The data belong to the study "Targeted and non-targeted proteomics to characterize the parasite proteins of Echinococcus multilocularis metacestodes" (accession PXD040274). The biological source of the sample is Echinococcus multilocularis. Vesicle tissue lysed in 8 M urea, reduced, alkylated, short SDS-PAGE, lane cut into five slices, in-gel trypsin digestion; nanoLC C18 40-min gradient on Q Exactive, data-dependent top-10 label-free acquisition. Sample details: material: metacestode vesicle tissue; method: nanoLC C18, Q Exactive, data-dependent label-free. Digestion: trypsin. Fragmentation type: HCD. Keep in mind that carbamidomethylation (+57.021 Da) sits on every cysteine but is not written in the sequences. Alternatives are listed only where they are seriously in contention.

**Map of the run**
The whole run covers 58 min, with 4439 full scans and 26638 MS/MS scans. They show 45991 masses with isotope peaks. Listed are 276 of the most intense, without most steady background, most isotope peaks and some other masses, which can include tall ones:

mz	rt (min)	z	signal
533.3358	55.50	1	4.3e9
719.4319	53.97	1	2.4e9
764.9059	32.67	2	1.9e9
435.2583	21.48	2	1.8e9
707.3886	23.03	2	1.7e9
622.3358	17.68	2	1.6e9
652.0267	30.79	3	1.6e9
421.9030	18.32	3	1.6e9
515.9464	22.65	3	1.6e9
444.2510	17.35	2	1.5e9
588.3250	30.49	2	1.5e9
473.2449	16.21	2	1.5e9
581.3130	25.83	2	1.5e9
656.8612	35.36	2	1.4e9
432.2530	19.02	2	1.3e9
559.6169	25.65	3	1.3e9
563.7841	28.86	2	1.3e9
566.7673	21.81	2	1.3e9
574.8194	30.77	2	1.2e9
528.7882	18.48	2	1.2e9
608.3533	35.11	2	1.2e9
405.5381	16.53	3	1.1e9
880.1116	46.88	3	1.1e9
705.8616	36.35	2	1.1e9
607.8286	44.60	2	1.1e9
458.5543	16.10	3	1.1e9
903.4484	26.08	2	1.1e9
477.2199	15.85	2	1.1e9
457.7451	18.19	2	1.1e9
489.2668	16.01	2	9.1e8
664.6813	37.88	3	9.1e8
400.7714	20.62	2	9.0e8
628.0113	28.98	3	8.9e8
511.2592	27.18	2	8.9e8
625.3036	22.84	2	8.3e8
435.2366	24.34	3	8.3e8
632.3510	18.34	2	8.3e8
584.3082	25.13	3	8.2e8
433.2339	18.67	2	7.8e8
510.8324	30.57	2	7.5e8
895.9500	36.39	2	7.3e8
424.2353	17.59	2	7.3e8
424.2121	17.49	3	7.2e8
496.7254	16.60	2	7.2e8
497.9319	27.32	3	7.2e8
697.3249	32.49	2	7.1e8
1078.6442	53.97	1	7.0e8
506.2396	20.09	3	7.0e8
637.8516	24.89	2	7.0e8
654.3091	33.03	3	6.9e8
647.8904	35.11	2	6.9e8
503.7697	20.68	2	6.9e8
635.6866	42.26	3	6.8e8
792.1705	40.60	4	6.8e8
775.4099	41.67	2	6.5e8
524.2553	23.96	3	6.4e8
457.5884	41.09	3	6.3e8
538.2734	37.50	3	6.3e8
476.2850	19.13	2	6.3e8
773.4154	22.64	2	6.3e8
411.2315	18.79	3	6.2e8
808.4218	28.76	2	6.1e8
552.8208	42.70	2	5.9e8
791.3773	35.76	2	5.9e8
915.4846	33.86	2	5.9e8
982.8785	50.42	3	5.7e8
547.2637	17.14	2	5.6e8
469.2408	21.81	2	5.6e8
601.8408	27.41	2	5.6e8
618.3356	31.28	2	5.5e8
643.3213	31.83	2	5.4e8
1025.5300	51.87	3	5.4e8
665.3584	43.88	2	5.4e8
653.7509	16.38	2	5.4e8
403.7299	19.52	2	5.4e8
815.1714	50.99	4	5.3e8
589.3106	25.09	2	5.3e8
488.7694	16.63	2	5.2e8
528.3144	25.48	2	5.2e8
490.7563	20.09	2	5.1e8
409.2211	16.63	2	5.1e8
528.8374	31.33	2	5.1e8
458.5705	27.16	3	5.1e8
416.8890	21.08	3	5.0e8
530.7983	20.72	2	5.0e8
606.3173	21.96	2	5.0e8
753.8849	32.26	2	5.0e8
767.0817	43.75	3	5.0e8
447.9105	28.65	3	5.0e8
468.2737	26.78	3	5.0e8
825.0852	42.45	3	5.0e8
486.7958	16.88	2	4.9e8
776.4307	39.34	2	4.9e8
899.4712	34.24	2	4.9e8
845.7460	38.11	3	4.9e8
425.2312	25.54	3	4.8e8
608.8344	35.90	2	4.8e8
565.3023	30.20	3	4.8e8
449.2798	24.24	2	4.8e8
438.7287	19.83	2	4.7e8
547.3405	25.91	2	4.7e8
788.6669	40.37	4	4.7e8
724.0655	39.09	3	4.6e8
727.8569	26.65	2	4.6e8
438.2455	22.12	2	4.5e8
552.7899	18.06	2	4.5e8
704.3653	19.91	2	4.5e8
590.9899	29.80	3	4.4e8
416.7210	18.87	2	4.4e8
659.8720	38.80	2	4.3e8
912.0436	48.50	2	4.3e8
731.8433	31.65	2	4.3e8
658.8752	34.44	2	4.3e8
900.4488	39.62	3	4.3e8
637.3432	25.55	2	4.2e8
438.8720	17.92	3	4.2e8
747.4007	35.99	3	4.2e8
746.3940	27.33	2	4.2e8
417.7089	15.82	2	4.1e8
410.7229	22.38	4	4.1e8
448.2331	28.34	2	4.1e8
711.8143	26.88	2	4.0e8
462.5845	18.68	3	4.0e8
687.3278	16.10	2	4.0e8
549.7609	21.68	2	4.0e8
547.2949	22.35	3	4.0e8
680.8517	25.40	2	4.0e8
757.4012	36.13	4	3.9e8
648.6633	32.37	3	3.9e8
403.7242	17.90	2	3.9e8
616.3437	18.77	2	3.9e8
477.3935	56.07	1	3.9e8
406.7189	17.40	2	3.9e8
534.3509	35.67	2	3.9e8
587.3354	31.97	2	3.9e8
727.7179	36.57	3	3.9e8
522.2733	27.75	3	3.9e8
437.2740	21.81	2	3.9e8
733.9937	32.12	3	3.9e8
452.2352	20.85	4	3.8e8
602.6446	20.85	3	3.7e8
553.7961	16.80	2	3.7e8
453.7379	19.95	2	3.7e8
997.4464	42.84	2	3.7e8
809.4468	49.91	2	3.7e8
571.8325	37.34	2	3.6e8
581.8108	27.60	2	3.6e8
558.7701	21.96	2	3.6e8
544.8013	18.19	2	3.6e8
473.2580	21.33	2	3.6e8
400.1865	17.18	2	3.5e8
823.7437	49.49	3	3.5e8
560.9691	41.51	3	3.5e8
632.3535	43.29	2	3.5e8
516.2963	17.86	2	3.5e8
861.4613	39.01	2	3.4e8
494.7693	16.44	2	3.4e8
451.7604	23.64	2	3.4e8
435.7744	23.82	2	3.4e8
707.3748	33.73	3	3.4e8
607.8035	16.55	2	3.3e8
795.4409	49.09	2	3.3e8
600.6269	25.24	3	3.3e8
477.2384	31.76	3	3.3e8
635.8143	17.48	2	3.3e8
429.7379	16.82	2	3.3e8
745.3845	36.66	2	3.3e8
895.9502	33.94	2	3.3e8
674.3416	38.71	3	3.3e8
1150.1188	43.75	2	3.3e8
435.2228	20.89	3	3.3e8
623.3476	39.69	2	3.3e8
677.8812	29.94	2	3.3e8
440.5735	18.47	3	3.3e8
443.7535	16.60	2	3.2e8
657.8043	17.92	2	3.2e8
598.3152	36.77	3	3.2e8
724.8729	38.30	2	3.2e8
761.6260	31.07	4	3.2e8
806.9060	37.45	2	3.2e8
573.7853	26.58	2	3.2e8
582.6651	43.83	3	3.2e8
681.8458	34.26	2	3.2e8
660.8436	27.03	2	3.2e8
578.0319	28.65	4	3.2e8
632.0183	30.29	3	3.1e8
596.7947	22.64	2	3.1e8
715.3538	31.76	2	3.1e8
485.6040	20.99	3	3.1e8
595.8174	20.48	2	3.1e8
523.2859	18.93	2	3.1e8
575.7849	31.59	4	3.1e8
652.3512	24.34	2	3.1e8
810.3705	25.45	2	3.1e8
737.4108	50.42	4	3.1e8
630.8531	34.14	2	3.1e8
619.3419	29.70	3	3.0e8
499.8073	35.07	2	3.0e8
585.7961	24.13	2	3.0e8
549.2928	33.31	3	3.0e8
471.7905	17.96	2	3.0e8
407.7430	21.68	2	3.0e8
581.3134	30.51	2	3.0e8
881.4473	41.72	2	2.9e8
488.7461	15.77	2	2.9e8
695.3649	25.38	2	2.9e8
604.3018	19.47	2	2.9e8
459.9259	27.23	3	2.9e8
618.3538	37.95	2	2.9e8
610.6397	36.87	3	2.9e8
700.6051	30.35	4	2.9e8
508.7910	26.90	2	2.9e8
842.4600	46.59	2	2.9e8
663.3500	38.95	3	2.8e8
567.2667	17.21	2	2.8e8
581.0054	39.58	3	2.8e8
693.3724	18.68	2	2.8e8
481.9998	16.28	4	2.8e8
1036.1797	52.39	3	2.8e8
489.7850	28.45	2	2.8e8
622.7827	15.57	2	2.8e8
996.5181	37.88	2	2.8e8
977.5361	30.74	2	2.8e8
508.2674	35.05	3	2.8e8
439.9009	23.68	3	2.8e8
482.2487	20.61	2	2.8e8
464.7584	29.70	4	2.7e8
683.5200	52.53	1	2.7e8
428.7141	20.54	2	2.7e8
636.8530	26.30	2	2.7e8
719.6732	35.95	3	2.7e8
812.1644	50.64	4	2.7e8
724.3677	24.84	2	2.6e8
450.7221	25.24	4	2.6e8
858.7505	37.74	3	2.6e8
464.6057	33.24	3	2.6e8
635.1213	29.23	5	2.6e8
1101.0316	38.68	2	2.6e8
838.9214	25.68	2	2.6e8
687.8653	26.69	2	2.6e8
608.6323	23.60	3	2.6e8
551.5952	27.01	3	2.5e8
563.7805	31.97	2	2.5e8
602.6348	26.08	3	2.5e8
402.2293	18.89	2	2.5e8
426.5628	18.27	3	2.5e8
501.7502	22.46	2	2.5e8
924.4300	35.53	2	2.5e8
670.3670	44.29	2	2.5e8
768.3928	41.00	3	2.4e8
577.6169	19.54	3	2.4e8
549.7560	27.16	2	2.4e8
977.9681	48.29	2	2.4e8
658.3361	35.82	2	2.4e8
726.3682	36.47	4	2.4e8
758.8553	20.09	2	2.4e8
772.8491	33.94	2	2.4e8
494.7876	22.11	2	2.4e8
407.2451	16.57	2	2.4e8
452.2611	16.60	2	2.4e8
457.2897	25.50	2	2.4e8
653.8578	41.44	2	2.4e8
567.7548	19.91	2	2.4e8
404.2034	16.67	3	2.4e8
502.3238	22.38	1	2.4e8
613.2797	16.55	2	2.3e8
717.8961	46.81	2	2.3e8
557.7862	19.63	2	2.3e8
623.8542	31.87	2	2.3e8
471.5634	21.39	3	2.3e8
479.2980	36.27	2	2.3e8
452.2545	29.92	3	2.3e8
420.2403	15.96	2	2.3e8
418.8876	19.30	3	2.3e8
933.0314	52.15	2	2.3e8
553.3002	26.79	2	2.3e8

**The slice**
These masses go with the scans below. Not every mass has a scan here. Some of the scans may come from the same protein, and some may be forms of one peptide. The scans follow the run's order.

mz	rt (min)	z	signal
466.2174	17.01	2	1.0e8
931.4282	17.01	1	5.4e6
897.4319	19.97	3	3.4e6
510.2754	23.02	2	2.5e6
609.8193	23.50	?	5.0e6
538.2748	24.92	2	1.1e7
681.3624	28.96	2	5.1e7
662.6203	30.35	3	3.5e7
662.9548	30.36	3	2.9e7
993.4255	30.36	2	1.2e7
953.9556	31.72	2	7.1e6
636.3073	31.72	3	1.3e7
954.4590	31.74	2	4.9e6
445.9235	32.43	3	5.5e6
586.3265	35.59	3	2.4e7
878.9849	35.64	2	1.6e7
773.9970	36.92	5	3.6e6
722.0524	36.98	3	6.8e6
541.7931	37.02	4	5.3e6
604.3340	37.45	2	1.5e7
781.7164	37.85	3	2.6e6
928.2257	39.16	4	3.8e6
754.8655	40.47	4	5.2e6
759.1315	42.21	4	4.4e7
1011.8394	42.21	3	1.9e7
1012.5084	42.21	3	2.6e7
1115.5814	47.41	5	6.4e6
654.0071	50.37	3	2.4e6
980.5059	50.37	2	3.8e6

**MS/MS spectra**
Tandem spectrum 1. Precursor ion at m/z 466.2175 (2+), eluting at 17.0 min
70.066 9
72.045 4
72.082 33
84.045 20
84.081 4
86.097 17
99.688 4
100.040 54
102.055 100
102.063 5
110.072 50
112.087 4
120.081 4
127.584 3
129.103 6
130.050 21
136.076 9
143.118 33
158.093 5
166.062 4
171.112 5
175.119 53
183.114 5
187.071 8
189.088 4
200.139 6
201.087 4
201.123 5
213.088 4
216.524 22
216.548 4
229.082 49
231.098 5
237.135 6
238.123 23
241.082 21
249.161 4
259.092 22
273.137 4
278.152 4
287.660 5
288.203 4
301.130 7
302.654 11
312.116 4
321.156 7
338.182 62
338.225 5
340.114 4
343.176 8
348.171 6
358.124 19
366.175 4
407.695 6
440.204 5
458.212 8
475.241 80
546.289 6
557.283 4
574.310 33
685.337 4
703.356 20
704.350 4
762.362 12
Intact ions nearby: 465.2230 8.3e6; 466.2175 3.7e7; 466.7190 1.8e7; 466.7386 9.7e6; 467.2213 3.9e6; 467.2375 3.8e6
Fragment annotation: a1 = 72.045; imm V = 72.082; imm E-18 = 84.045; b1 = 100.040; imm E = 102.055; imm H = 110.072; imm R-17 = 112.087; imm Y = 136.076; y1-17 = 158.093; y1 = 175.119; a2 = 201.087; b2 = 229.082; internal-EE-28 = 231.098; internal-VH = 237.135; internal-EE-18 = 241.082; internal-EE = 259.092; internal-HY-28 = 273.137; y4(2+) = 287.660; internal-HY = 301.130; y2-17 = 321.156; y2 = 338.182; b3-18 = 340.114; y5-18(2+) = 343.176; b3 = 358.124; internal-EVH = 366.175; y6-18(2+) = 407.695; y3-17 = 458.212; y3 = 475.241; y4-17 = 557.283; y4 = 574.310; y5-18 = 685.337; y5 = 703.356
Best candidate: [Acetyl]-GEEVHYR (99%)
Source protein: Small ribosomal subunit protein RACK1 (EmuJ_001132500, A0A068YN68)

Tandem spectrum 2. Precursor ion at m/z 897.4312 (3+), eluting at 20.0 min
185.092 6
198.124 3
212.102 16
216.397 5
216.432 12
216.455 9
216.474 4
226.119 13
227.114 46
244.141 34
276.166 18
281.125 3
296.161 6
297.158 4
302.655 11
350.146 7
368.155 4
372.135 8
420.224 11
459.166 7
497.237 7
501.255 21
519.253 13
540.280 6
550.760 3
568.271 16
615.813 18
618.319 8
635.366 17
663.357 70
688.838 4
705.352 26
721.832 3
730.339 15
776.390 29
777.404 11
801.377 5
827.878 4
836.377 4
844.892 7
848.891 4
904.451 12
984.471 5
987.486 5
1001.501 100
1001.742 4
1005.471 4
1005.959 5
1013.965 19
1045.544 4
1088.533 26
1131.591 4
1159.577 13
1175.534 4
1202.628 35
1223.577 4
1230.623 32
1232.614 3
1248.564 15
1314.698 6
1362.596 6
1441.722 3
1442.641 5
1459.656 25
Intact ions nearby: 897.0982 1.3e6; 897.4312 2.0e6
Fragment annotation: internal-SP = 185.092; internal-PQ-28 = 198.124; internal-PN = 212.102; internal-PQ = 226.119; b2-17 = 227.114; b2 = 244.141; y2 = 276.166; internal-PPT = 296.161; internal-PQA = 297.158; internal-PNC = 372.135; internal-PPPQ = 420.224; internal-PNCS = 459.166; internal-PPTSN = 497.237; y9(2+) = 501.255; y4 = 519.253; internal-PPTSNA = 568.271; b12(2+) = 615.813; y5 = 618.319; a6 = 635.366; b6 = 663.357; y6 = 705.352; y13(2+) = 730.339; y7 = 776.390; b15(2+) = 801.377; b16-17(2+) = 836.377; b16(2+) = 844.892; y8 = 904.451; y9-17 = 984.471; y9 = 1001.501; y19(2+) = 1013.965; b10 = 1045.544; y10 = 1088.533; a11 = 1131.591; b11 = 1159.577; a12 = 1202.628; y23(2+) = 1223.577; b12 = 1230.623; y11 = 1248.564; y12 = 1362.596; b14 = 1441.722; y13-17 = 1442.641; y13 = 1459.656
Best candidate: SRPPPQPPTSNAPNCSPQASVNETR with an M+1 precursor (99%)
Source protein: RhoGAP domain containing protein (A0A068Y5H5)

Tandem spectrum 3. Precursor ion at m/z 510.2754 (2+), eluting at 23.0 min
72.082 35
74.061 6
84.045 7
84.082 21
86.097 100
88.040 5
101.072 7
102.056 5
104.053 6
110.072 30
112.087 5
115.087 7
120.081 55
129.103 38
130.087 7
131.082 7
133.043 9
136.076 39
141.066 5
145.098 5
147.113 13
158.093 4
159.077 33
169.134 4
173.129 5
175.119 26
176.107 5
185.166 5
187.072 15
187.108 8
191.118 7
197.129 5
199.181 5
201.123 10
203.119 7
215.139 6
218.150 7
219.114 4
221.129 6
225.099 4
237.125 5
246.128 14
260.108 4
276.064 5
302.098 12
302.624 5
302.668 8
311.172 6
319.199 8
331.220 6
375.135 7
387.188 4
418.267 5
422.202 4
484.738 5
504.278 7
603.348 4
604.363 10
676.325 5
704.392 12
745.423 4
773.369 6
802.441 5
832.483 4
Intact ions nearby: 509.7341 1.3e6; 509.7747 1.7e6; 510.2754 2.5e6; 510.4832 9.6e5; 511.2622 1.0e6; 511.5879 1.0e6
Fragment annotation: imm V = 72.082; imm T = 74.061; imm K-17 = 84.082; imm L/I = 86.097; a1 = 88.040; y1-18 = 129.103; y1-17 = 130.087; y1 = 147.113; a2 = 159.077; b2 = 187.072; y2-17 = 201.123; y2 = 218.150; b3 = 302.098; y3 = 319.199; internal-ADLS = 387.188; y4 = 418.267; y6 = 604.363; y8 = 832.483
Best candidate: DADLSVVTAK with an M+1 precursor (90%) / SDITVDTIR (5%)
Another sequence also explains some of the peaks.

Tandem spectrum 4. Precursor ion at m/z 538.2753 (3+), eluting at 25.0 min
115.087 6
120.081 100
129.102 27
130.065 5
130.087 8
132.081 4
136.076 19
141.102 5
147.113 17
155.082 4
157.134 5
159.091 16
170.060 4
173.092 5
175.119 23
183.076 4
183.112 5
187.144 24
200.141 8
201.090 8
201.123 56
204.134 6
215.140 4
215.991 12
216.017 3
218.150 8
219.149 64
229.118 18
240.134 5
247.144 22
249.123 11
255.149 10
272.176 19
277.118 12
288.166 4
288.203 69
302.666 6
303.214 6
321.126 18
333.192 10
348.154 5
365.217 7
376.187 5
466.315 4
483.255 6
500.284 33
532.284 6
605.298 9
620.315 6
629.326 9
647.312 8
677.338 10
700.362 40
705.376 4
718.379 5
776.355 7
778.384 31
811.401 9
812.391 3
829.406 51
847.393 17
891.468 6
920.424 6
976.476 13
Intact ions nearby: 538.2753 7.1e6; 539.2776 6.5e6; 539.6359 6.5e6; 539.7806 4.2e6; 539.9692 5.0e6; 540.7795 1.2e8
Fragment annotation: no ion series assigned
Best candidate: no reliable match

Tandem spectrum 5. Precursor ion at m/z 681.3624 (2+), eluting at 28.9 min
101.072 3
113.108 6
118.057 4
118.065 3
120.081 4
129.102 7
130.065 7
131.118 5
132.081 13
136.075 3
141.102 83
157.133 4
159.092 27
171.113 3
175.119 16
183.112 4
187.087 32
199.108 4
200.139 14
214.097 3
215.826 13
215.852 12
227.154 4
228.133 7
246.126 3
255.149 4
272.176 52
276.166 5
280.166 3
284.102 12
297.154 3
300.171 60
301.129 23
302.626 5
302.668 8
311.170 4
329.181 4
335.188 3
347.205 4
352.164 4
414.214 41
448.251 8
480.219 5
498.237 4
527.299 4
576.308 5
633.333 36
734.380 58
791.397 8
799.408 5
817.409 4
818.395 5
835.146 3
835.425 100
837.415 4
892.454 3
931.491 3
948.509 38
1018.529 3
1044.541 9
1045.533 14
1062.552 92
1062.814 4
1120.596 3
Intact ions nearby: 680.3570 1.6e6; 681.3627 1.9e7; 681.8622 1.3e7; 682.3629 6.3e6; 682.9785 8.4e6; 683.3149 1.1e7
Fragment annotation: imm Q = 101.072; imm W = 159.092; y1 = 175.119; internal-NL-28 = 200.139; internal-NL = 228.133; a2 = 272.176; y2 = 276.166; b2 = 300.171; internal-WN = 301.129; internal-NLT-18 = 311.170; internal-NLT = 329.181; y3 = 347.205; b3 = 414.214; y4 = 448.251; b4 = 527.299; y5 = 576.308; y6 = 633.333; y7 = 734.380; y8-18 = 817.409; y8-17 = 818.395; y8 = 835.425; y9-17 = 931.491; y9 = 948.509; y10-18 = 1044.541; y10-17 = 1045.533; y10 = 1062.552
Best candidate: LWNLTTGQTATR (99%)
Source protein: Small ribosomal subunit protein RACK1 (EmuJ_001132500, A0A068YN68)

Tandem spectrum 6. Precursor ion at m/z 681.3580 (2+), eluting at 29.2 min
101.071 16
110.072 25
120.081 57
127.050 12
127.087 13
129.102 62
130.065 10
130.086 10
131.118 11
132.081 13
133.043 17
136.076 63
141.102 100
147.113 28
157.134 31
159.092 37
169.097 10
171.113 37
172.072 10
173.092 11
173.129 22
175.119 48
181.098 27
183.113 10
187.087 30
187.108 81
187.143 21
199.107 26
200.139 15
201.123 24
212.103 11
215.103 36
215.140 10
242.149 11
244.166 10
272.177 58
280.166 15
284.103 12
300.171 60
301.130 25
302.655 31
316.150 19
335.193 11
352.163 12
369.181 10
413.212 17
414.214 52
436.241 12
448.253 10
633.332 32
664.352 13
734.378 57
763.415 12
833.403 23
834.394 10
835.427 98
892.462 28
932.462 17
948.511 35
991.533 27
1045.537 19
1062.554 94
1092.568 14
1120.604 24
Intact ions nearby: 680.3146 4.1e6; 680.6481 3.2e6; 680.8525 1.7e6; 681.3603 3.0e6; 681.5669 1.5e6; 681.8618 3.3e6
Same precursor as scan 5 and at about the same time. The peaks in common include scan 5's b3, y1, y4, y6, y7, y8, y9 and y10.
Fragment annotation: imm Q = 101.071; imm W = 159.092; y1 = 175.119; a2 = 272.177; b2 = 300.171; b3 = 414.214; y4 = 448.253; y6 = 633.332; y7 = 734.378; y8 = 835.427; y9 = 948.511; y10-17 = 1045.537; y10 = 1062.554
Best candidate: LWNLTTGQTATR (90%)
Source protein: Small ribosomal subunit protein RACK1 (EmuJ_001132500, A0A068YN68)

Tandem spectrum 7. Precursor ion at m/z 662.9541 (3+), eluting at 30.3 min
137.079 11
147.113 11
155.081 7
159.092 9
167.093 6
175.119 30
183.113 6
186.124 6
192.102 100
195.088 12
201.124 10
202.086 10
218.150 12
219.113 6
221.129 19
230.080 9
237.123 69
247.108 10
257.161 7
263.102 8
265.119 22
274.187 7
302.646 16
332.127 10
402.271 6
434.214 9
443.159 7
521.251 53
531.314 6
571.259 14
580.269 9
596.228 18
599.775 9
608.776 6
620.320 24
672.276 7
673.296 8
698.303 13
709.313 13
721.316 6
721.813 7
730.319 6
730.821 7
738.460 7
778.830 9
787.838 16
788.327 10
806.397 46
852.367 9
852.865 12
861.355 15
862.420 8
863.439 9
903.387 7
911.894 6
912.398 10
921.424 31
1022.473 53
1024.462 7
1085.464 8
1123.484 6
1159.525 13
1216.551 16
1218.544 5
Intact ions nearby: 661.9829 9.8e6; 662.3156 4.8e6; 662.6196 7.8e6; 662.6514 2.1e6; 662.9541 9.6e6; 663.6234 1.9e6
Fragment annotation: imm W = 159.092; internal-GH-28 = 167.093; y1 = 175.119; internal-GH = 195.088; a2 = 237.123; b2-18 = 247.108; y2-17 = 257.161; internal-FD = 263.102; b2 = 265.119; y2 = 274.187; y3 = 434.214; y4 = 521.251; y9-18(2+) = 571.259; y9(2+) = 580.269; y10-18(2+) = 599.775; y10(2+) = 608.776; y5 = 620.320; y11(2+) = 673.296; y12-18(2+) = 721.316; y12-17(2+) = 721.813; y12(2+) = 730.319; y12(2+) iso1 = 730.821; y13-18(2+) = 778.830; y13(2+) = 787.838; y6 = 806.397; y14-18(2+) = 852.367; y14-17(2+) = 852.865; y15-17(2+) = 903.387; y15(2+) = 911.894; y15(2+) iso1 = 912.398; y7 = 921.424; y8 = 1022.473; y9 = 1159.525; y10 = 1216.551
Best candidate: YTFDNEGHTDWVSCVR with an M+1 precursor (99%)
Source protein: Small ribosomal subunit protein RACK1 (EmuJ_001132500, A0A068YN68)

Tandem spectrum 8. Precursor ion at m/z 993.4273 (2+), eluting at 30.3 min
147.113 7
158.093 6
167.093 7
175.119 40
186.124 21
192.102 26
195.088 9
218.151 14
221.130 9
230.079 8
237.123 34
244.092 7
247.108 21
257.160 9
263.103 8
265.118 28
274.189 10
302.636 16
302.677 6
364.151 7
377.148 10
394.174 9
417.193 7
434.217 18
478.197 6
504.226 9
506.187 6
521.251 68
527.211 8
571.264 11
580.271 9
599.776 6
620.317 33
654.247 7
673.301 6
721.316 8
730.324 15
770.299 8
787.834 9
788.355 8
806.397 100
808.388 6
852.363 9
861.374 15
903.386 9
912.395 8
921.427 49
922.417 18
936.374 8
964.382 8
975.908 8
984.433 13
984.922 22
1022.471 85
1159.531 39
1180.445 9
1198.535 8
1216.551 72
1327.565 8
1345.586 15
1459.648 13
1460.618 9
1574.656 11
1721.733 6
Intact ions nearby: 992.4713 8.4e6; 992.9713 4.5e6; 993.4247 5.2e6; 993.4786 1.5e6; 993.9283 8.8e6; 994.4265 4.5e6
Fragment annotation: y1-17 = 158.093; internal-GH-28 = 167.093; y1 = 175.119; internal-GH = 195.088; a2 = 237.123; internal-NE = 244.092; b2-18 = 247.108; y2-17 = 257.160; internal-FD = 263.103; b2 = 265.118; y2 = 274.189; internal-TFD = 364.151; internal-FDN = 377.148; b3-18 = 394.174; y3-17 = 417.193; y3 = 434.217; internal-TFDN = 478.197; y4-17 = 504.226; internal-FDNE = 506.187; y4 = 521.251; b4 = 527.211; y9-18(2+) = 571.264; y9(2+) = 580.271; y10-18(2+) = 599.776; y5 = 620.317; y11(2+) = 673.301; y12-18(2+) = 721.316; y12(2+) = 730.324; b6 = 770.299; y13(2+) = 787.834; y6 = 806.397; y14-18(2+) = 852.363; y14(2+) = 861.374; y15-17(2+) = 903.386; y7 = 921.427; b8 = 964.382; precursor-17(2+) = 984.922; y8 = 1022.471; y9 = 1159.531; b10 = 1180.445; y10-18 = 1198.535; y10 = 1216.551; y11 = 1345.586; y12 = 1459.648; y13 = 1574.656; y14 = 1721.733
Best candidate: YTFDNEGHTDWVSCVR (99%)
Source protein: Small ribosomal subunit protein RACK1 (EmuJ_001132500, A0A068YN68)

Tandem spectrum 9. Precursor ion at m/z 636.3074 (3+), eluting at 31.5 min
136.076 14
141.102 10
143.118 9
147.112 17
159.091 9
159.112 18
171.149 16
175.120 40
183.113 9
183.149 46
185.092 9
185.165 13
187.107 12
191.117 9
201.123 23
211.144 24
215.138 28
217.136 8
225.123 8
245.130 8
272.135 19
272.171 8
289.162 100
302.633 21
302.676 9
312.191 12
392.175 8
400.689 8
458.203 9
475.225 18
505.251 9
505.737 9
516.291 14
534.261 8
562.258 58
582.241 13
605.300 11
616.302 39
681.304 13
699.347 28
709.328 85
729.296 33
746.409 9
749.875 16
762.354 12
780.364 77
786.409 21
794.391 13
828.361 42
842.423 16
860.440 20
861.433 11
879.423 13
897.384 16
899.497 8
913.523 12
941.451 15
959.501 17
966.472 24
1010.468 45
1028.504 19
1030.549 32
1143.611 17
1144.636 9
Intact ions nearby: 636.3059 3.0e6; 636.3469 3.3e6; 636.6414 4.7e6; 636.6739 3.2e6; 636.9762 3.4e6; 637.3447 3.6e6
Fragment annotation: internal-SV-28 = 159.112; y1 = 175.120; internal-LS-18 = 183.113; internal-SV = 187.107; internal-LS = 201.123; y2-17 = 272.135; y2 = 289.162; y4-17 = 458.203; y4 = 475.225; b10-18(2+) = 505.737; y5 = 562.258; y6 = 709.328; b7 = 729.296; y7-18 = 762.354; y7 = 780.364; b8 = 828.361; y8-18 = 861.433; y8 = 879.423; b9 = 941.451; y9 = 966.472; b10-18 = 1010.468
Best candidate: FTGHNGDVLSVAFSADNR (99%)
Source protein: Small ribosomal subunit protein RACK1 (EmuJ_001132500, A0A068YN68)

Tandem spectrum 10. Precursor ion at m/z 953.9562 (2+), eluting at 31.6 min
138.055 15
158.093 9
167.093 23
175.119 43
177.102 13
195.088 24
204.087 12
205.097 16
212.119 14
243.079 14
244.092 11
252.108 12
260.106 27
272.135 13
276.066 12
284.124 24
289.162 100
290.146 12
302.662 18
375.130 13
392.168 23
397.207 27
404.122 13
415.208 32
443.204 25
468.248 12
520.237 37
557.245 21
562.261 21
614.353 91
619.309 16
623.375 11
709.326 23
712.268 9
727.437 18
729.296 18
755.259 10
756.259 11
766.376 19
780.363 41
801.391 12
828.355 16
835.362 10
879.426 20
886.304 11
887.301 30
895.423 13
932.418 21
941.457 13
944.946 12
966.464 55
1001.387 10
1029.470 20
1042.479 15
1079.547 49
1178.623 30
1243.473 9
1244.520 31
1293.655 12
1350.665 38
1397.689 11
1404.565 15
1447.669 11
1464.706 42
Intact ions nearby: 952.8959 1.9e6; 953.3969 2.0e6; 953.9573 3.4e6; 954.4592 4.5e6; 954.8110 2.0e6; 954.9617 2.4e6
The same neutral mass as scan 9, in a different charge state and at about the same time. The peaks in common include that scan's b9, y1, y2, y5, y6, y7, y8 and y9.
Fragment annotation: y1-17 = 158.093; internal-GH-28 = 167.093; y1 = 175.119; internal-GH = 195.088; internal-HN = 252.108; y2-17 = 272.135; y2 = 289.162; a4 = 415.208; b4 = 443.204; b5 = 557.245; y5 = 562.261; y6 = 709.326; b7-17 = 712.268; b7 = 729.296; y7 = 780.363; y15(2+) = 801.391; b8 = 828.355; y8 = 879.426; b9 = 941.457; precursor-18(2+) = 944.946; y9 = 966.464; y10 = 1079.547; y11 = 1178.623; y12 = 1293.655; y13 = 1350.665; y14-17 = 1447.669; y14 = 1464.706
Best candidate: FTGHNGDVLSVAFSADNR (99%)
Source protein: Small ribosomal subunit protein RACK1 (EmuJ_001132500, A0A068YN68)

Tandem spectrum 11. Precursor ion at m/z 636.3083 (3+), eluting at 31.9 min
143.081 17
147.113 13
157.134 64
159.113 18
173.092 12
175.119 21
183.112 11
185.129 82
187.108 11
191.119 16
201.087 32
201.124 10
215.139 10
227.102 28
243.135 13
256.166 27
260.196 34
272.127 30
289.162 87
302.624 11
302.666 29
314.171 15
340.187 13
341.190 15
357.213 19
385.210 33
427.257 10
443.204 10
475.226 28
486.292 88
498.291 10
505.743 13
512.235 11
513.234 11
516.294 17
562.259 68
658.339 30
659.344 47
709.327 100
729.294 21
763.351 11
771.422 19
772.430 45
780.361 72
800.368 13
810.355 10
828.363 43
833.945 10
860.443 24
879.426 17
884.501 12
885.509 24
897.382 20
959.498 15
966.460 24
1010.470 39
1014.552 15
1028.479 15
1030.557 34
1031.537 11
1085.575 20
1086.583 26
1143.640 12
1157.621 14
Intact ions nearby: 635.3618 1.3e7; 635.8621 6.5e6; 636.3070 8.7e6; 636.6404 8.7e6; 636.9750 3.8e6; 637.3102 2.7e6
The same precursor as scan 9 and at about the same time. The peaks in common include scan 9's y1, y2, y4, y5, y6, y7, y8 and y9.
Fragment annotation: y1 = 175.119; y2 = 289.162; b4 = 443.204; y4 = 475.226; b10-18(2+) = 505.743; y5 = 562.259; y6 = 709.327; b7 = 729.294; y7 = 780.361; a8 = 800.368; b8-18 = 810.355; b8 = 828.363; y8 = 879.426; y9 = 966.460; b10-18 = 1010.470; b10 = 1028.479
Best candidate: FTGHNGDVLSVAFSADNR (99%)
Source protein: Small ribosomal subunit protein RACK1 (EmuJ_001132500, A0A068YN68)
Looks chimeric with: IAAEILGDPELK (2+, m/z 634.86): y1 = 147.113; b2 = 185.129; b3 = 256.166; y2 = 260.196; b4 = 385.210; y4 = 486.292; b5 = 498.291; y6 = 658.339; y7 = 771.422

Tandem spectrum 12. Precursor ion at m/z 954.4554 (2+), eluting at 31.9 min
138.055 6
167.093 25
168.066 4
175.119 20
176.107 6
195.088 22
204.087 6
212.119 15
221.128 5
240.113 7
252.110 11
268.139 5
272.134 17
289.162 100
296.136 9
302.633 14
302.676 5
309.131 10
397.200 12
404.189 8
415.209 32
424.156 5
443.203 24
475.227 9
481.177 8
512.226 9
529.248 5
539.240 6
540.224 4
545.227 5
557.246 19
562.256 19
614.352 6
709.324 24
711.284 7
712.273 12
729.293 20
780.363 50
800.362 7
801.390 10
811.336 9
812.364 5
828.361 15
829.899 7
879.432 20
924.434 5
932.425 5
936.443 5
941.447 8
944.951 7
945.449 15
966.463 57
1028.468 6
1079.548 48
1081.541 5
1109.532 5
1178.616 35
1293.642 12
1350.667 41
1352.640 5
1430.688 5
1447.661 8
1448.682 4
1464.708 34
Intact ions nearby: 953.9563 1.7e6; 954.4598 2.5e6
Fragment annotation: internal-GH-28 = 167.093; y1 = 175.119; internal-GH = 195.088; a2 = 221.128; internal-HN = 252.110; y2-17 = 272.134; y2 = 289.162; internal-TGH = 296.136; internal-GHN = 309.131; y3 = 404.189; a4 = 415.209; internal-HNGD = 424.156; b4 = 443.203; y4 = 475.227; a5 = 529.248; b5-18 = 539.240; b5-17 = 540.224; y5-17 = 545.227; b5 = 557.246; y5 = 562.256; y6 = 709.324; b7-18 = 711.284; b7-17 = 712.273; b7 = 729.293; y7 = 780.363; a8 = 800.362; y15(2+) = 801.390; b8-17 = 811.336; b8 = 828.361; y16(2+) = 829.899; y8 = 879.432; b9 = 941.447; precursor-18(2+) = 944.951; precursor-17(2+) = 945.449; y9 = 966.463; y10 = 1079.548; b11-18 = 1109.532; y11 = 1178.616; y12 = 1293.642; y13 = 1350.667; y14 = 1464.708
Best candidate: FTGHNGDVLSVAFSADNR with an M+1 precursor (99%)
Source protein: Small ribosomal subunit protein RACK1 (EmuJ_001132500, A0A068YN68)

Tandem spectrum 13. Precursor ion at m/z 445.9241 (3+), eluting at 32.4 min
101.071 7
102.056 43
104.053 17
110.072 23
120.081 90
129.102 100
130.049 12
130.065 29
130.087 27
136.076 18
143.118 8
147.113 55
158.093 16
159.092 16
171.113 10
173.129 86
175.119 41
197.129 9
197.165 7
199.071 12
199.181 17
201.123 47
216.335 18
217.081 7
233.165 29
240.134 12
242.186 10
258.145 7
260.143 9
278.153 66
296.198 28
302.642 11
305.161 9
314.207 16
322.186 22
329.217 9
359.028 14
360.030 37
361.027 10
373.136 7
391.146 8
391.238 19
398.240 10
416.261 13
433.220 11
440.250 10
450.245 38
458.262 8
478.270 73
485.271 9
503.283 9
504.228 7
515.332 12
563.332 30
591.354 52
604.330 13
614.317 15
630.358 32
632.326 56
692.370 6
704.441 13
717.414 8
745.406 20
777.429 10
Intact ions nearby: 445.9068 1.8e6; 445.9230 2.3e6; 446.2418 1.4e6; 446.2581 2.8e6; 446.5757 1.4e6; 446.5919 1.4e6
Fragment annotation: imm E = 102.056; imm M = 104.053; y1-18 = 129.102; y1-17 = 130.087; y1 = 147.113; b2 = 242.186; y2-18 = 260.143; y2 = 278.153; internal-IIS-18 = 296.198; internal-IIS = 314.207; b3 = 329.217; internal-SSSE = 391.146; y3 = 391.238; b4-18 = 398.240; precursor-17(3+) = 440.250; y4 = 478.270; b5-18 = 485.271; b5 = 503.283; y5 = 591.354; y11(2+) = 604.330; b6-18 = 614.317; b6 = 632.326; y6 = 704.441; a7 = 717.414; b7 = 745.406
Best candidate: KLSSSEIISLMK (99%)
Source protein: RhoGAP domain containing protein (A0A068Y5H5)

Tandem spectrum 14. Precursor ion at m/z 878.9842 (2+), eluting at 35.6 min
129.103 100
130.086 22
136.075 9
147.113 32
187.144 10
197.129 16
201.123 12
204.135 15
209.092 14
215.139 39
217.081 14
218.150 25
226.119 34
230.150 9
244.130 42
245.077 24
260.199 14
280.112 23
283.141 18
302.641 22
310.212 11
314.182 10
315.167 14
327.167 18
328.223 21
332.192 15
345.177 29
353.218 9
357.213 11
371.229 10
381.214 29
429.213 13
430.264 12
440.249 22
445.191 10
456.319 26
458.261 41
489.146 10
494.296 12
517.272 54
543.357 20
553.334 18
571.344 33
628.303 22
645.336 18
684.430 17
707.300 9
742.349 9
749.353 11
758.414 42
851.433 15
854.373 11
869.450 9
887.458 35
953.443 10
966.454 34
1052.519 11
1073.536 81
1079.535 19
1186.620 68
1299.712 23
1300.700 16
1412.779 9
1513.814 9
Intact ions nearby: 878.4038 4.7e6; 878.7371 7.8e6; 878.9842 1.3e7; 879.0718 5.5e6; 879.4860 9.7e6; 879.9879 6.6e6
Fragment annotation: y1-18 = 129.103; y1-17 = 130.086; y1 = 147.113; internal-TL-28 = 187.144; internal-TL-18 = 197.129; y2 = 204.135; internal-TL = 215.139; b2-18 = 226.119; internal-KT = 230.150; b2 = 244.130; internal-TLI-18 = 310.212; y3-18 = 314.182; y3-17 = 315.167; b3-18 = 327.167; internal-TLI = 328.223; y3 = 332.192; b3 = 345.177; internal-IWE = 429.213; a4 = 430.264; b4-18 = 440.249; internal-KTLI = 456.319; b4 = 458.261; y5 = 517.272; b5-18 = 553.334; b5 = 571.344; y6-17 = 628.303; y6 = 645.336; b6 = 684.430; y7 = 758.414; y8-18 = 869.450; y8 = 887.458; y9 = 1073.536; y10 = 1186.620; y11 = 1299.712; y12 = 1412.779
Best candidate: DKTLIIWELQGQQGK (99%)
Source protein: Small ribosomal subunit protein RACK1 (EmuJ_001132500, A0A068YN68)

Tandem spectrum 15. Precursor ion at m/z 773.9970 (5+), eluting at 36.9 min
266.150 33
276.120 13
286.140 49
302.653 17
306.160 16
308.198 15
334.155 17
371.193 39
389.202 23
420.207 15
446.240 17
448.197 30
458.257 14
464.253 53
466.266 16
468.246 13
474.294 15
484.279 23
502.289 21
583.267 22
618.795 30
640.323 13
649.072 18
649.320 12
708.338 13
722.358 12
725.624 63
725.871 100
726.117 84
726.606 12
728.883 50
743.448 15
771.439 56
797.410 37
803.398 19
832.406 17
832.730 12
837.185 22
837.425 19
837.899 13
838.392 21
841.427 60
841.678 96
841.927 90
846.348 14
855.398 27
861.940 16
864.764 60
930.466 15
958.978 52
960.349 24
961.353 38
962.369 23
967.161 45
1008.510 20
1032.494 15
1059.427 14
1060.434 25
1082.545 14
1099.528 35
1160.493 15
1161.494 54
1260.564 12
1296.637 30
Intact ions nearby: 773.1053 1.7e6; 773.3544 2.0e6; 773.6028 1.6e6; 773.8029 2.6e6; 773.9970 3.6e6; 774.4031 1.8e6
Fragment annotation: internal-PPA = 266.150; b3 = 276.120; internal-LPP = 308.198; b4-18 = 371.193; b4 = 389.202; y8(2+) = 458.257; internal-PPAPT = 464.253; a5 = 474.294; b5-18 = 484.279; b5 = 502.289; y13(2+) = 728.883; y6 = 771.439; y14(2+) = 797.410; y23(3+) = 832.406; y15(2+) = 861.940; y24(3+) = 864.764; y16(2+) = 930.466; y17(2+) = 958.978; y27(3+) = 967.161; y18(2+) = 1008.510; y24(2+) = 1296.637
Best candidate: TSSLLPPAPTPPLPSSGTFVGHEHPMALESGTELPRR with an M+2 precursor (90%)
Source protein: RhoGAP domain containing protein (A0A068Y5H5)

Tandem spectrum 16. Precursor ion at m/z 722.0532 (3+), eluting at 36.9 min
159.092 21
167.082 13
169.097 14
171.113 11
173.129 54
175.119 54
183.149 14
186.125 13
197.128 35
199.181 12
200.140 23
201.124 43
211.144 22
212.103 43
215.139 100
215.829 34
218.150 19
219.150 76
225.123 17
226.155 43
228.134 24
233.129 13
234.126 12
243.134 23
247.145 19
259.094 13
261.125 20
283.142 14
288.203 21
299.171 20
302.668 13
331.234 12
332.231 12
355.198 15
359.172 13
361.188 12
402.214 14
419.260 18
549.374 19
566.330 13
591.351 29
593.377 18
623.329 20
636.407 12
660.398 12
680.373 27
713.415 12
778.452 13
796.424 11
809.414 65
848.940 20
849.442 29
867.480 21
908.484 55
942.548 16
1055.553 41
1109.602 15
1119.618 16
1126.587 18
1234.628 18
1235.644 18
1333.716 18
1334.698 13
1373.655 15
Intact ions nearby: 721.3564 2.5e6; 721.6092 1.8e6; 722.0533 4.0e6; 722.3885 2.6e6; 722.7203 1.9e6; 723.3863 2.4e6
Fragment annotation: a2 = 215.139; b2-18 = 225.123; b2 = 243.134; y3 = 332.231; y4 = 419.260; internal-PKPLL = 549.374; y5 = 566.330; internal-PKPLLS = 636.407; y6 = 680.373; y7 = 809.414; y15(2+) = 848.940; y15(2+) iso1 = 849.442; y8 = 908.484; y9 = 1055.553; b10 = 1109.602; y10 = 1126.587; y12 = 1373.655
Best candidate: ELPKPLLSCAFVENFSGKK (99%)
Source protein: RhoGAP domain containing protein (A0A068Y5H5)

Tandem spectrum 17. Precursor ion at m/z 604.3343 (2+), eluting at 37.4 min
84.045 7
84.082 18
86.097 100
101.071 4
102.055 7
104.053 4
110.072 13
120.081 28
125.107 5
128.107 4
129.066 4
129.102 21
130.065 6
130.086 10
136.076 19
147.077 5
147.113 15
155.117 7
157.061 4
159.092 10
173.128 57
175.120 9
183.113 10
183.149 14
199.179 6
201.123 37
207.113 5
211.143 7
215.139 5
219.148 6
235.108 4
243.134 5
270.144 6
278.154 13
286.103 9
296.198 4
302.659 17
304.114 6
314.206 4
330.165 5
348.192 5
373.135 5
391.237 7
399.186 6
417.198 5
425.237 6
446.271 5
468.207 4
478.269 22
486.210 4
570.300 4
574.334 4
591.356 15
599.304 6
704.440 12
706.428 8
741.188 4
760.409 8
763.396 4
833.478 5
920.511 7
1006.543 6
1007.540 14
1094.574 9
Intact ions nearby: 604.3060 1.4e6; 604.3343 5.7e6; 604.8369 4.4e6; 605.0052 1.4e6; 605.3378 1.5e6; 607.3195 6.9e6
Relative to scan 13, the neutral mass is about 128.10 Da lighter. The peaks in common include that scan's y1, y2, y3, y4, y5 and y6. Moved by the same mass: that scan's b3 to 201.123 (b2 here).
Fragment annotation: imm E-18 = 84.045; imm K-17 = 84.082; imm L/I = 86.097; imm E = 102.055; imm M = 104.053; y1-18 = 129.102; y1-17 = 130.086; y1 = 147.113; a2 = 173.128; b2-18 = 183.113; b2 = 201.123; internal-EI-28 = 215.139; internal-EI = 243.134; b3-18 = 270.144; y2 = 278.154; internal-SSE-18 = 286.103; internal-IIS-18 = 296.198; internal-SSE = 304.114; internal-IIS = 314.206; internal-SEI = 330.165; y3 = 391.237; internal-SSEI = 417.198; y4 = 478.269; y5 = 591.356; b6-18 = 599.304; y6 = 704.440; y7 = 833.478; y8 = 920.511; y9 = 1007.540; y10 = 1094.574
Best candidate: LSSSEIISLMK (99%)
Source protein: RhoGAP domain containing protein (A0A068Y5H5)

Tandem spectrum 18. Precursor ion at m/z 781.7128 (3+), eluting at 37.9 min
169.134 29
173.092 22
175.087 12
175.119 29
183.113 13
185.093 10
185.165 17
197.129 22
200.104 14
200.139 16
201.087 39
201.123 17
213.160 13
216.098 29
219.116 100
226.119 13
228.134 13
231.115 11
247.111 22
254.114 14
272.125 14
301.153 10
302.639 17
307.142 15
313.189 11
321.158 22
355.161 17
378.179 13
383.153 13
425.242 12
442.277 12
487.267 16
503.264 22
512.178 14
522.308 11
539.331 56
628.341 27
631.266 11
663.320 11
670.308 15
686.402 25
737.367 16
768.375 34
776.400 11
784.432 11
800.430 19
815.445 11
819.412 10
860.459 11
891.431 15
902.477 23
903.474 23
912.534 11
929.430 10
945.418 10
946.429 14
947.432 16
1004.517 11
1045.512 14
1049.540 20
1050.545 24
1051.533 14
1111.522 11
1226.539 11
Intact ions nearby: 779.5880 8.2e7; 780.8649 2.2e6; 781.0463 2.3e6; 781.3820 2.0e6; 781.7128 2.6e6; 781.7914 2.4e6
Fragment annotation: y1 = 175.119; b2 = 226.119; b5-17 = 512.178; y5 = 663.320; b7-18 = 737.367; y6 = 776.400; y7 = 891.431; y8 = 1004.517
Best candidate: QPGMDLIPEQTELDLTYSHR (90%)
Source protein: Glucose-6-phosphate 1-dehydrogenase (EmuJ_000126400, A0A087VYS9)
Looks chimeric with: M[Oxidation]VPSKPM[Oxidation]CVEVFSEFPPLGR (3+, m/z 780.38): b2 = 247.111; y4 = 442.277; y5 = 539.331; y6 = 686.402; y7 = 815.445; y8 = 902.477; y9 = 1049.540

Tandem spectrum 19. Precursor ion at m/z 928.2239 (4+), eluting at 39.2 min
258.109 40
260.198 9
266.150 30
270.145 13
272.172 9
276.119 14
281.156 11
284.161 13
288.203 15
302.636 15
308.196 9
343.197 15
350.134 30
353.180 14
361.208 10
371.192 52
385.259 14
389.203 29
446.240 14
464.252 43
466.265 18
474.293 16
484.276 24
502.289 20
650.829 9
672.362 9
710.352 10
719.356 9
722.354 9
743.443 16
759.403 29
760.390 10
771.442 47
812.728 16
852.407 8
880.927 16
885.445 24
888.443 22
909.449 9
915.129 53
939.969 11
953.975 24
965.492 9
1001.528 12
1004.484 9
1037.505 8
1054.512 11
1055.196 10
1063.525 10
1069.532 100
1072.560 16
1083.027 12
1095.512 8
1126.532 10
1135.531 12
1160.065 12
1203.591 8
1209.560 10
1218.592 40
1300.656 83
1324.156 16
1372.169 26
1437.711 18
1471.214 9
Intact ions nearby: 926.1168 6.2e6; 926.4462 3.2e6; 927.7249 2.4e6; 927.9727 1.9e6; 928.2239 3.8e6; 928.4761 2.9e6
Fragment annotation: b3-18 = 258.109; internal-PPA = 266.150; internal-APT = 270.145; y2 = 272.172; b3 = 276.119; internal-LPP = 308.196; a4 = 361.208; b4-18 = 371.192; y3 = 385.259; b4 = 389.203; internal-PPAPT = 464.252; a5 = 474.293; b5-18 = 484.276; b5 = 502.289; y12(2+) = 650.829; y6 = 672.362; y13-18(2+) = 710.352; y13(2+) = 719.356; y20(3+) = 722.354; y7 = 759.403; y23(3+) = 812.728; y15(2+) = 852.407; y16(2+) = 880.927; y8 = 888.443; y26(3+) = 915.129; y9 = 1001.528; y19(2+) = 1054.512; y31(3+) = 1069.532; y10 = 1072.560; y20(2+) = 1083.027; y21(2+) = 1126.532; y11 = 1203.591; y23-18(2+) = 1209.560; y23(2+) = 1218.592; y12 = 1300.656; y26(2+) = 1372.169; y13 = 1437.711; y28(2+) = 1471.214
Best candidate: TSSLLPPAPTPPLPSSGTFVGHEHPMALESGTELPR with an M+2 precursor (99%)
Source protein: RhoGAP domain containing protein (A0A068Y5H5)

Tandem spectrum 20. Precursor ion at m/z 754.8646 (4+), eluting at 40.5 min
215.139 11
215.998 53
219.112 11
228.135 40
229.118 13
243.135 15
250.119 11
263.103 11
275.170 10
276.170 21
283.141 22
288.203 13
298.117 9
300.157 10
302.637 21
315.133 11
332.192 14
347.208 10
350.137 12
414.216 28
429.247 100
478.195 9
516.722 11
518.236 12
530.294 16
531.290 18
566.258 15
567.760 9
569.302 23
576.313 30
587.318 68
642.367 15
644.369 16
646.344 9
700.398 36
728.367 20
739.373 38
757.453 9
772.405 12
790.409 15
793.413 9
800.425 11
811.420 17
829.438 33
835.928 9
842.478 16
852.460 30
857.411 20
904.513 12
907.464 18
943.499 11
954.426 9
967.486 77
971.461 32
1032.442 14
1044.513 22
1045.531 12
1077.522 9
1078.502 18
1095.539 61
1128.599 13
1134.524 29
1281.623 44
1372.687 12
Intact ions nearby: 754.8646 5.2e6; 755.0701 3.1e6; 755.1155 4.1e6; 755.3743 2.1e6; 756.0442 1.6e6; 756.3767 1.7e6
Fragment annotation: no ion series assigned
Best candidate: no reliable match

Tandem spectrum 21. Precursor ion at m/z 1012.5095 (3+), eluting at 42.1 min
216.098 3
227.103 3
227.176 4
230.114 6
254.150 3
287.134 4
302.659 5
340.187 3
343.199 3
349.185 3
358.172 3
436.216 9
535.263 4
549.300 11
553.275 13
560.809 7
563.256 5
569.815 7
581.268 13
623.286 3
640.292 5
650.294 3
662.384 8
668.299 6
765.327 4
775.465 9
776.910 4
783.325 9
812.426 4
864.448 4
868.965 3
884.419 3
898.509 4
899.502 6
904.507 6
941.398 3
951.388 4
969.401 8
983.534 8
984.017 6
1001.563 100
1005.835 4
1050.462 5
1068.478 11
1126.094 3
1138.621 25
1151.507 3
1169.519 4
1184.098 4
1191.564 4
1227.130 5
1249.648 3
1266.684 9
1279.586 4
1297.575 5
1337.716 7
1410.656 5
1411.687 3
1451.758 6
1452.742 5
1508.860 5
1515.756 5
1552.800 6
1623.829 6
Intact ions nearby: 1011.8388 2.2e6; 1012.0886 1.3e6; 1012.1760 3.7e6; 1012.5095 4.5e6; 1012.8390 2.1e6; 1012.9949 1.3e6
Fragment annotation: internal-TN = 216.098; internal-PE = 227.103; internal-LL = 227.176; internal-TQ = 230.114; b3-18 = 254.150; internal-ATN = 287.134; internal-PEL = 340.187; internal-TQL = 343.199; y3 = 349.185; internal-ATNA = 358.172; y4 = 436.216; y5 = 549.300; a6 = 553.275; y10-18(2+) = 560.809; b6-18 = 563.256; y10(2+) = 569.815; b6 = 581.268; b12-18(2+) = 640.292; b7-18 = 650.294; y6 = 662.384; b7 = 668.299; b8-18 = 765.327; y7 = 775.465; y14(2+) = 776.910; b8 = 783.325; y15(2+) = 812.426; y16(2+) = 868.965; b17(2+) = 884.419; y8 = 904.507; b9-18 = 951.388; b9 = 969.401; y18(2+) = 983.534; y9 = 1001.563; precursor-18(3+) = 1005.835; b10-18 = 1050.462; b10 = 1068.478; y20(2+) = 1126.094; y10 = 1138.621; b11-18 = 1151.507; b11 = 1169.519; y22(2+) = 1227.130; y11-17 = 1249.648; y11 = 1266.684; b12-18 = 1279.586; b12 = 1297.575; y12 = 1337.716; b13 = 1410.656; y13 = 1451.758; y14 = 1552.800; y15 = 1623.829
Best candidate: GTLDGHSDWVTQLATNAQHPELLLSSSR with an M+2 precursor (99%)
Source protein: Small ribosomal subunit protein RACK1 (EmuJ_001132500, A0A068YN68)

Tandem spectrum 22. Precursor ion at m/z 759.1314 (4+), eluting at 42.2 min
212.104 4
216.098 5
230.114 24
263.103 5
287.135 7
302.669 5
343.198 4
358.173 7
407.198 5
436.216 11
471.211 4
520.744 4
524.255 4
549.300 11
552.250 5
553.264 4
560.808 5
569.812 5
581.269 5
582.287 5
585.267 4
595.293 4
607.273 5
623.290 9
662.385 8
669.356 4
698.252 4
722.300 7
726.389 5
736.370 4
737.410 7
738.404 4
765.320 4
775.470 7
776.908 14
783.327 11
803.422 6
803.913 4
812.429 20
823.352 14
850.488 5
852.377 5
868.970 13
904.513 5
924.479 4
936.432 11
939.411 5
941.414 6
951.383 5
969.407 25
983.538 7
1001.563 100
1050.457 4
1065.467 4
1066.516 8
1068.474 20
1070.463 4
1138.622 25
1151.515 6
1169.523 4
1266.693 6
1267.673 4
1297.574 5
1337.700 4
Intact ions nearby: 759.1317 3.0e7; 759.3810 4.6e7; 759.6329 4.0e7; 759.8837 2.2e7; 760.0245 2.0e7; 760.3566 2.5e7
Fragment annotation: internal-TQ-18 = 212.104; internal-TN = 216.098; internal-TQ = 230.114; internal-ATN = 287.135; internal-TQL = 343.198; internal-ATNA = 358.173; y4 = 436.216; y5 = 549.300; y10-18(2+) = 560.808; y10(2+) = 569.812; b6 = 581.269; b11(2+) = 585.267; y6 = 662.385; y12(2+) = 669.356; y13(2+) = 726.389; b8-18 = 765.320; y7 = 775.470; y14(2+) = 776.908; b8 = 783.327; y15-18(2+) = 803.422; y15-17(2+) = 803.913; y15(2+) = 812.429; y16(2+) = 868.970; y8 = 904.513; y17-17(2+) = 924.479; a9 = 941.414; b9 = 969.407; y9 = 1001.563; b10-18 = 1050.457; b10 = 1068.474; y10 = 1138.622; b11-18 = 1151.515; b11 = 1169.523; y11 = 1266.693; b12 = 1297.574
Best candidate: GTLDGHSDWVTQLATNAQHPELLLSSSR (99%)
Source protein: Small ribosomal subunit protein RACK1 (EmuJ_001132500, A0A068YN68)

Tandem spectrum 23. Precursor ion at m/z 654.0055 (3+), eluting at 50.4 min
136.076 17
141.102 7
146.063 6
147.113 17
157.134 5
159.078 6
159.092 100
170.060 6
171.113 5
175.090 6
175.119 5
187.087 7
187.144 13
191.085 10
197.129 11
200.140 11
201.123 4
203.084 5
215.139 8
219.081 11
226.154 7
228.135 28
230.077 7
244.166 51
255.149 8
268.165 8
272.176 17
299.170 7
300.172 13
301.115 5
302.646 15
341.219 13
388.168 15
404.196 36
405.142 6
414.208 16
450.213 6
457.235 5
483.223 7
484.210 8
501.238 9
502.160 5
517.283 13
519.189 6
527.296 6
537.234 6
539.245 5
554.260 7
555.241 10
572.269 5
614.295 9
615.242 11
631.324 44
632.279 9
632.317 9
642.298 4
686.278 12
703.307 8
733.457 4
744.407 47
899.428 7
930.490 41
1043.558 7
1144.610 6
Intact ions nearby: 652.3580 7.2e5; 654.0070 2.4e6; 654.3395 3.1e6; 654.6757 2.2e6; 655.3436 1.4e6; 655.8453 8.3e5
Fragment annotation: y1 = 147.113; internal-SA = 159.078; imm W = 159.092; internal-LT-28 = 187.144; a2 = 191.085; internal-LT-18 = 197.129; internal-NL-28 = 200.140; internal-LT = 215.139; b2 = 219.081; y2-18 = 226.154; internal-NL = 228.135; internal-DN = 230.077; y2 = 244.166; internal-LW-28 = 272.176; internal-NLA = 299.170; internal-LW = 300.172; internal-ADN = 301.115; internal-INL = 341.219; internal-NLC = 388.168; y3 = 404.196; b4 = 405.142; y7-17(2+) = 457.235; b5-17 = 502.160; y4 = 517.283; b5 = 519.189; internal-LWIN = 527.296; y5-17 = 614.295; b6-17 = 615.242; y5 = 631.324; b6 = 632.279; b7-17 = 686.278; b7 = 703.307; y6 = 744.407; b9-18 = 899.428; y7 = 930.490; y8 = 1043.558; y9 = 1144.610
Best candidate: MSADNLALTLWINLCPK (99%)
Source protein: RhoGAP domain containing protein (A0A068Y5H5)

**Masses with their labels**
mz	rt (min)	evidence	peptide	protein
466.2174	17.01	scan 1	[Acetyl]-GEEVHYR	Small ribosomal subunit protein RACK1 (A0A068YN68)
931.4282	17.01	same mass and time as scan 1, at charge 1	[Acetyl]-GEEVHYR	Small ribosomal subunit protein RACK1 (A0A068YN68)
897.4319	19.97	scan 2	SRPPPQPPTSNAPNCSPQASVNETR with an M+1 precursor	RhoGAP domain containing protein (A0A068Y5H5)
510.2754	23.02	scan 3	DADLSVVTAK with an M+1 precursor	-
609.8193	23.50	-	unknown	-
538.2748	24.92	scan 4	unknown	-
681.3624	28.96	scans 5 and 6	LWNLTTGQTATR	Small ribosomal subunit protein RACK1 (A0A068YN68)
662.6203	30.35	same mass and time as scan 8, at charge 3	YTFDNEGHTDWVSCVR	Small ribosomal subunit protein RACK1 (A0A068YN68)
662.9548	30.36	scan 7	YTFDNEGHTDWVSCVR with an M+1 precursor	Small ribosomal subunit protein RACK1 (A0A068YN68)
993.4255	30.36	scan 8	YTFDNEGHTDWVSCVR	Small ribosomal subunit protein RACK1 (A0A068YN68)
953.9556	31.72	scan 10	FTGHNGDVLSVAFSADNR	Small ribosomal subunit protein RACK1 (A0A068YN68)
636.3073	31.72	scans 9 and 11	FTGHNGDVLSVAFSADNR	Small ribosomal subunit protein RACK1 (A0A068YN68)
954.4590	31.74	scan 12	FTGHNGDVLSVAFSADNR with an M+1 precursor	Small ribosomal subunit protein RACK1 (A0A068YN68)
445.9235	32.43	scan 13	KLSSSEIISLMK	RhoGAP domain containing protein (A0A068Y5H5)
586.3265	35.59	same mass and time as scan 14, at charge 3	DKTLIIWELQGQQGK	Small ribosomal subunit protein RACK1 (A0A068YN68)
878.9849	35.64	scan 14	DKTLIIWELQGQQGK	Small ribosomal subunit protein RACK1 (A0A068YN68)
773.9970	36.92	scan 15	TSSLLPPAPTPPLPSSGTFVGHEHPMALESGTELPRR with an M+2 precursor	RhoGAP domain containing protein (A0A068Y5H5)
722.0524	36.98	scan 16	ELPKPLLSCAFVENFSGKK	RhoGAP domain containing protein (A0A068Y5H5)
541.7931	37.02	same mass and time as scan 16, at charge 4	ELPKPLLSCAFVENFSGKK	RhoGAP domain containing protein (A0A068Y5H5)
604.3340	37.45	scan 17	LSSSEIISLMK	RhoGAP domain containing protein (A0A068Y5H5)
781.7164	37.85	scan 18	QPGMDLIPEQTELDLTYSHR	Glucose-6-phosphate 1-dehydrogenase (A0A087VYS9)
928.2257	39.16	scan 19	TSSLLPPAPTPPLPSSGTFVGHEHPMALESGTELPR with an M+2 precursor	RhoGAP domain containing protein (A0A068Y5H5)
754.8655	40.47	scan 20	unknown	-
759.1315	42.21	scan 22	GTLDGHSDWVTQLATNAQHPELLLSSSR	Small ribosomal subunit protein RACK1 (A0A068YN68)
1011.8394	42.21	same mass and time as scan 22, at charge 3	GTLDGHSDWVTQLATNAQHPELLLSSSR	Small ribosomal subunit protein RACK1 (A0A068YN68)
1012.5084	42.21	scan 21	GTLDGHSDWVTQLATNAQHPELLLSSSR with an M+2 precursor	Small ribosomal subunit protein RACK1 (A0A068YN68)
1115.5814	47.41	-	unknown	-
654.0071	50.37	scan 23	MSADNLALTLWINLCPK	RhoGAP domain containing protein (A0A068Y5H5)
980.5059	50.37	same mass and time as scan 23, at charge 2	MSADNLALTLWINLCPK	RhoGAP domain containing protein (A0A068Y5H5)

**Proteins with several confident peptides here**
- Scans 1, 5, 6, 7, 8, 9, 10, 11, 12, 14, 21 and 22: 6 peptides of Small ribosomal subunit protein RACK1 (EmuJ_001132500, A0A068YN68). These scans cover residues 2-51, 89-118 and 140-155 of its 320 residues.
- Scans 2, 13, 15, 16, 17, 19 and 23: 7 peptides of RhoGAP domain containing protein (A0A068Y5H5). These scans cover residues 297-326, 356-372, 401-425 and 479-515 of its 666 residues.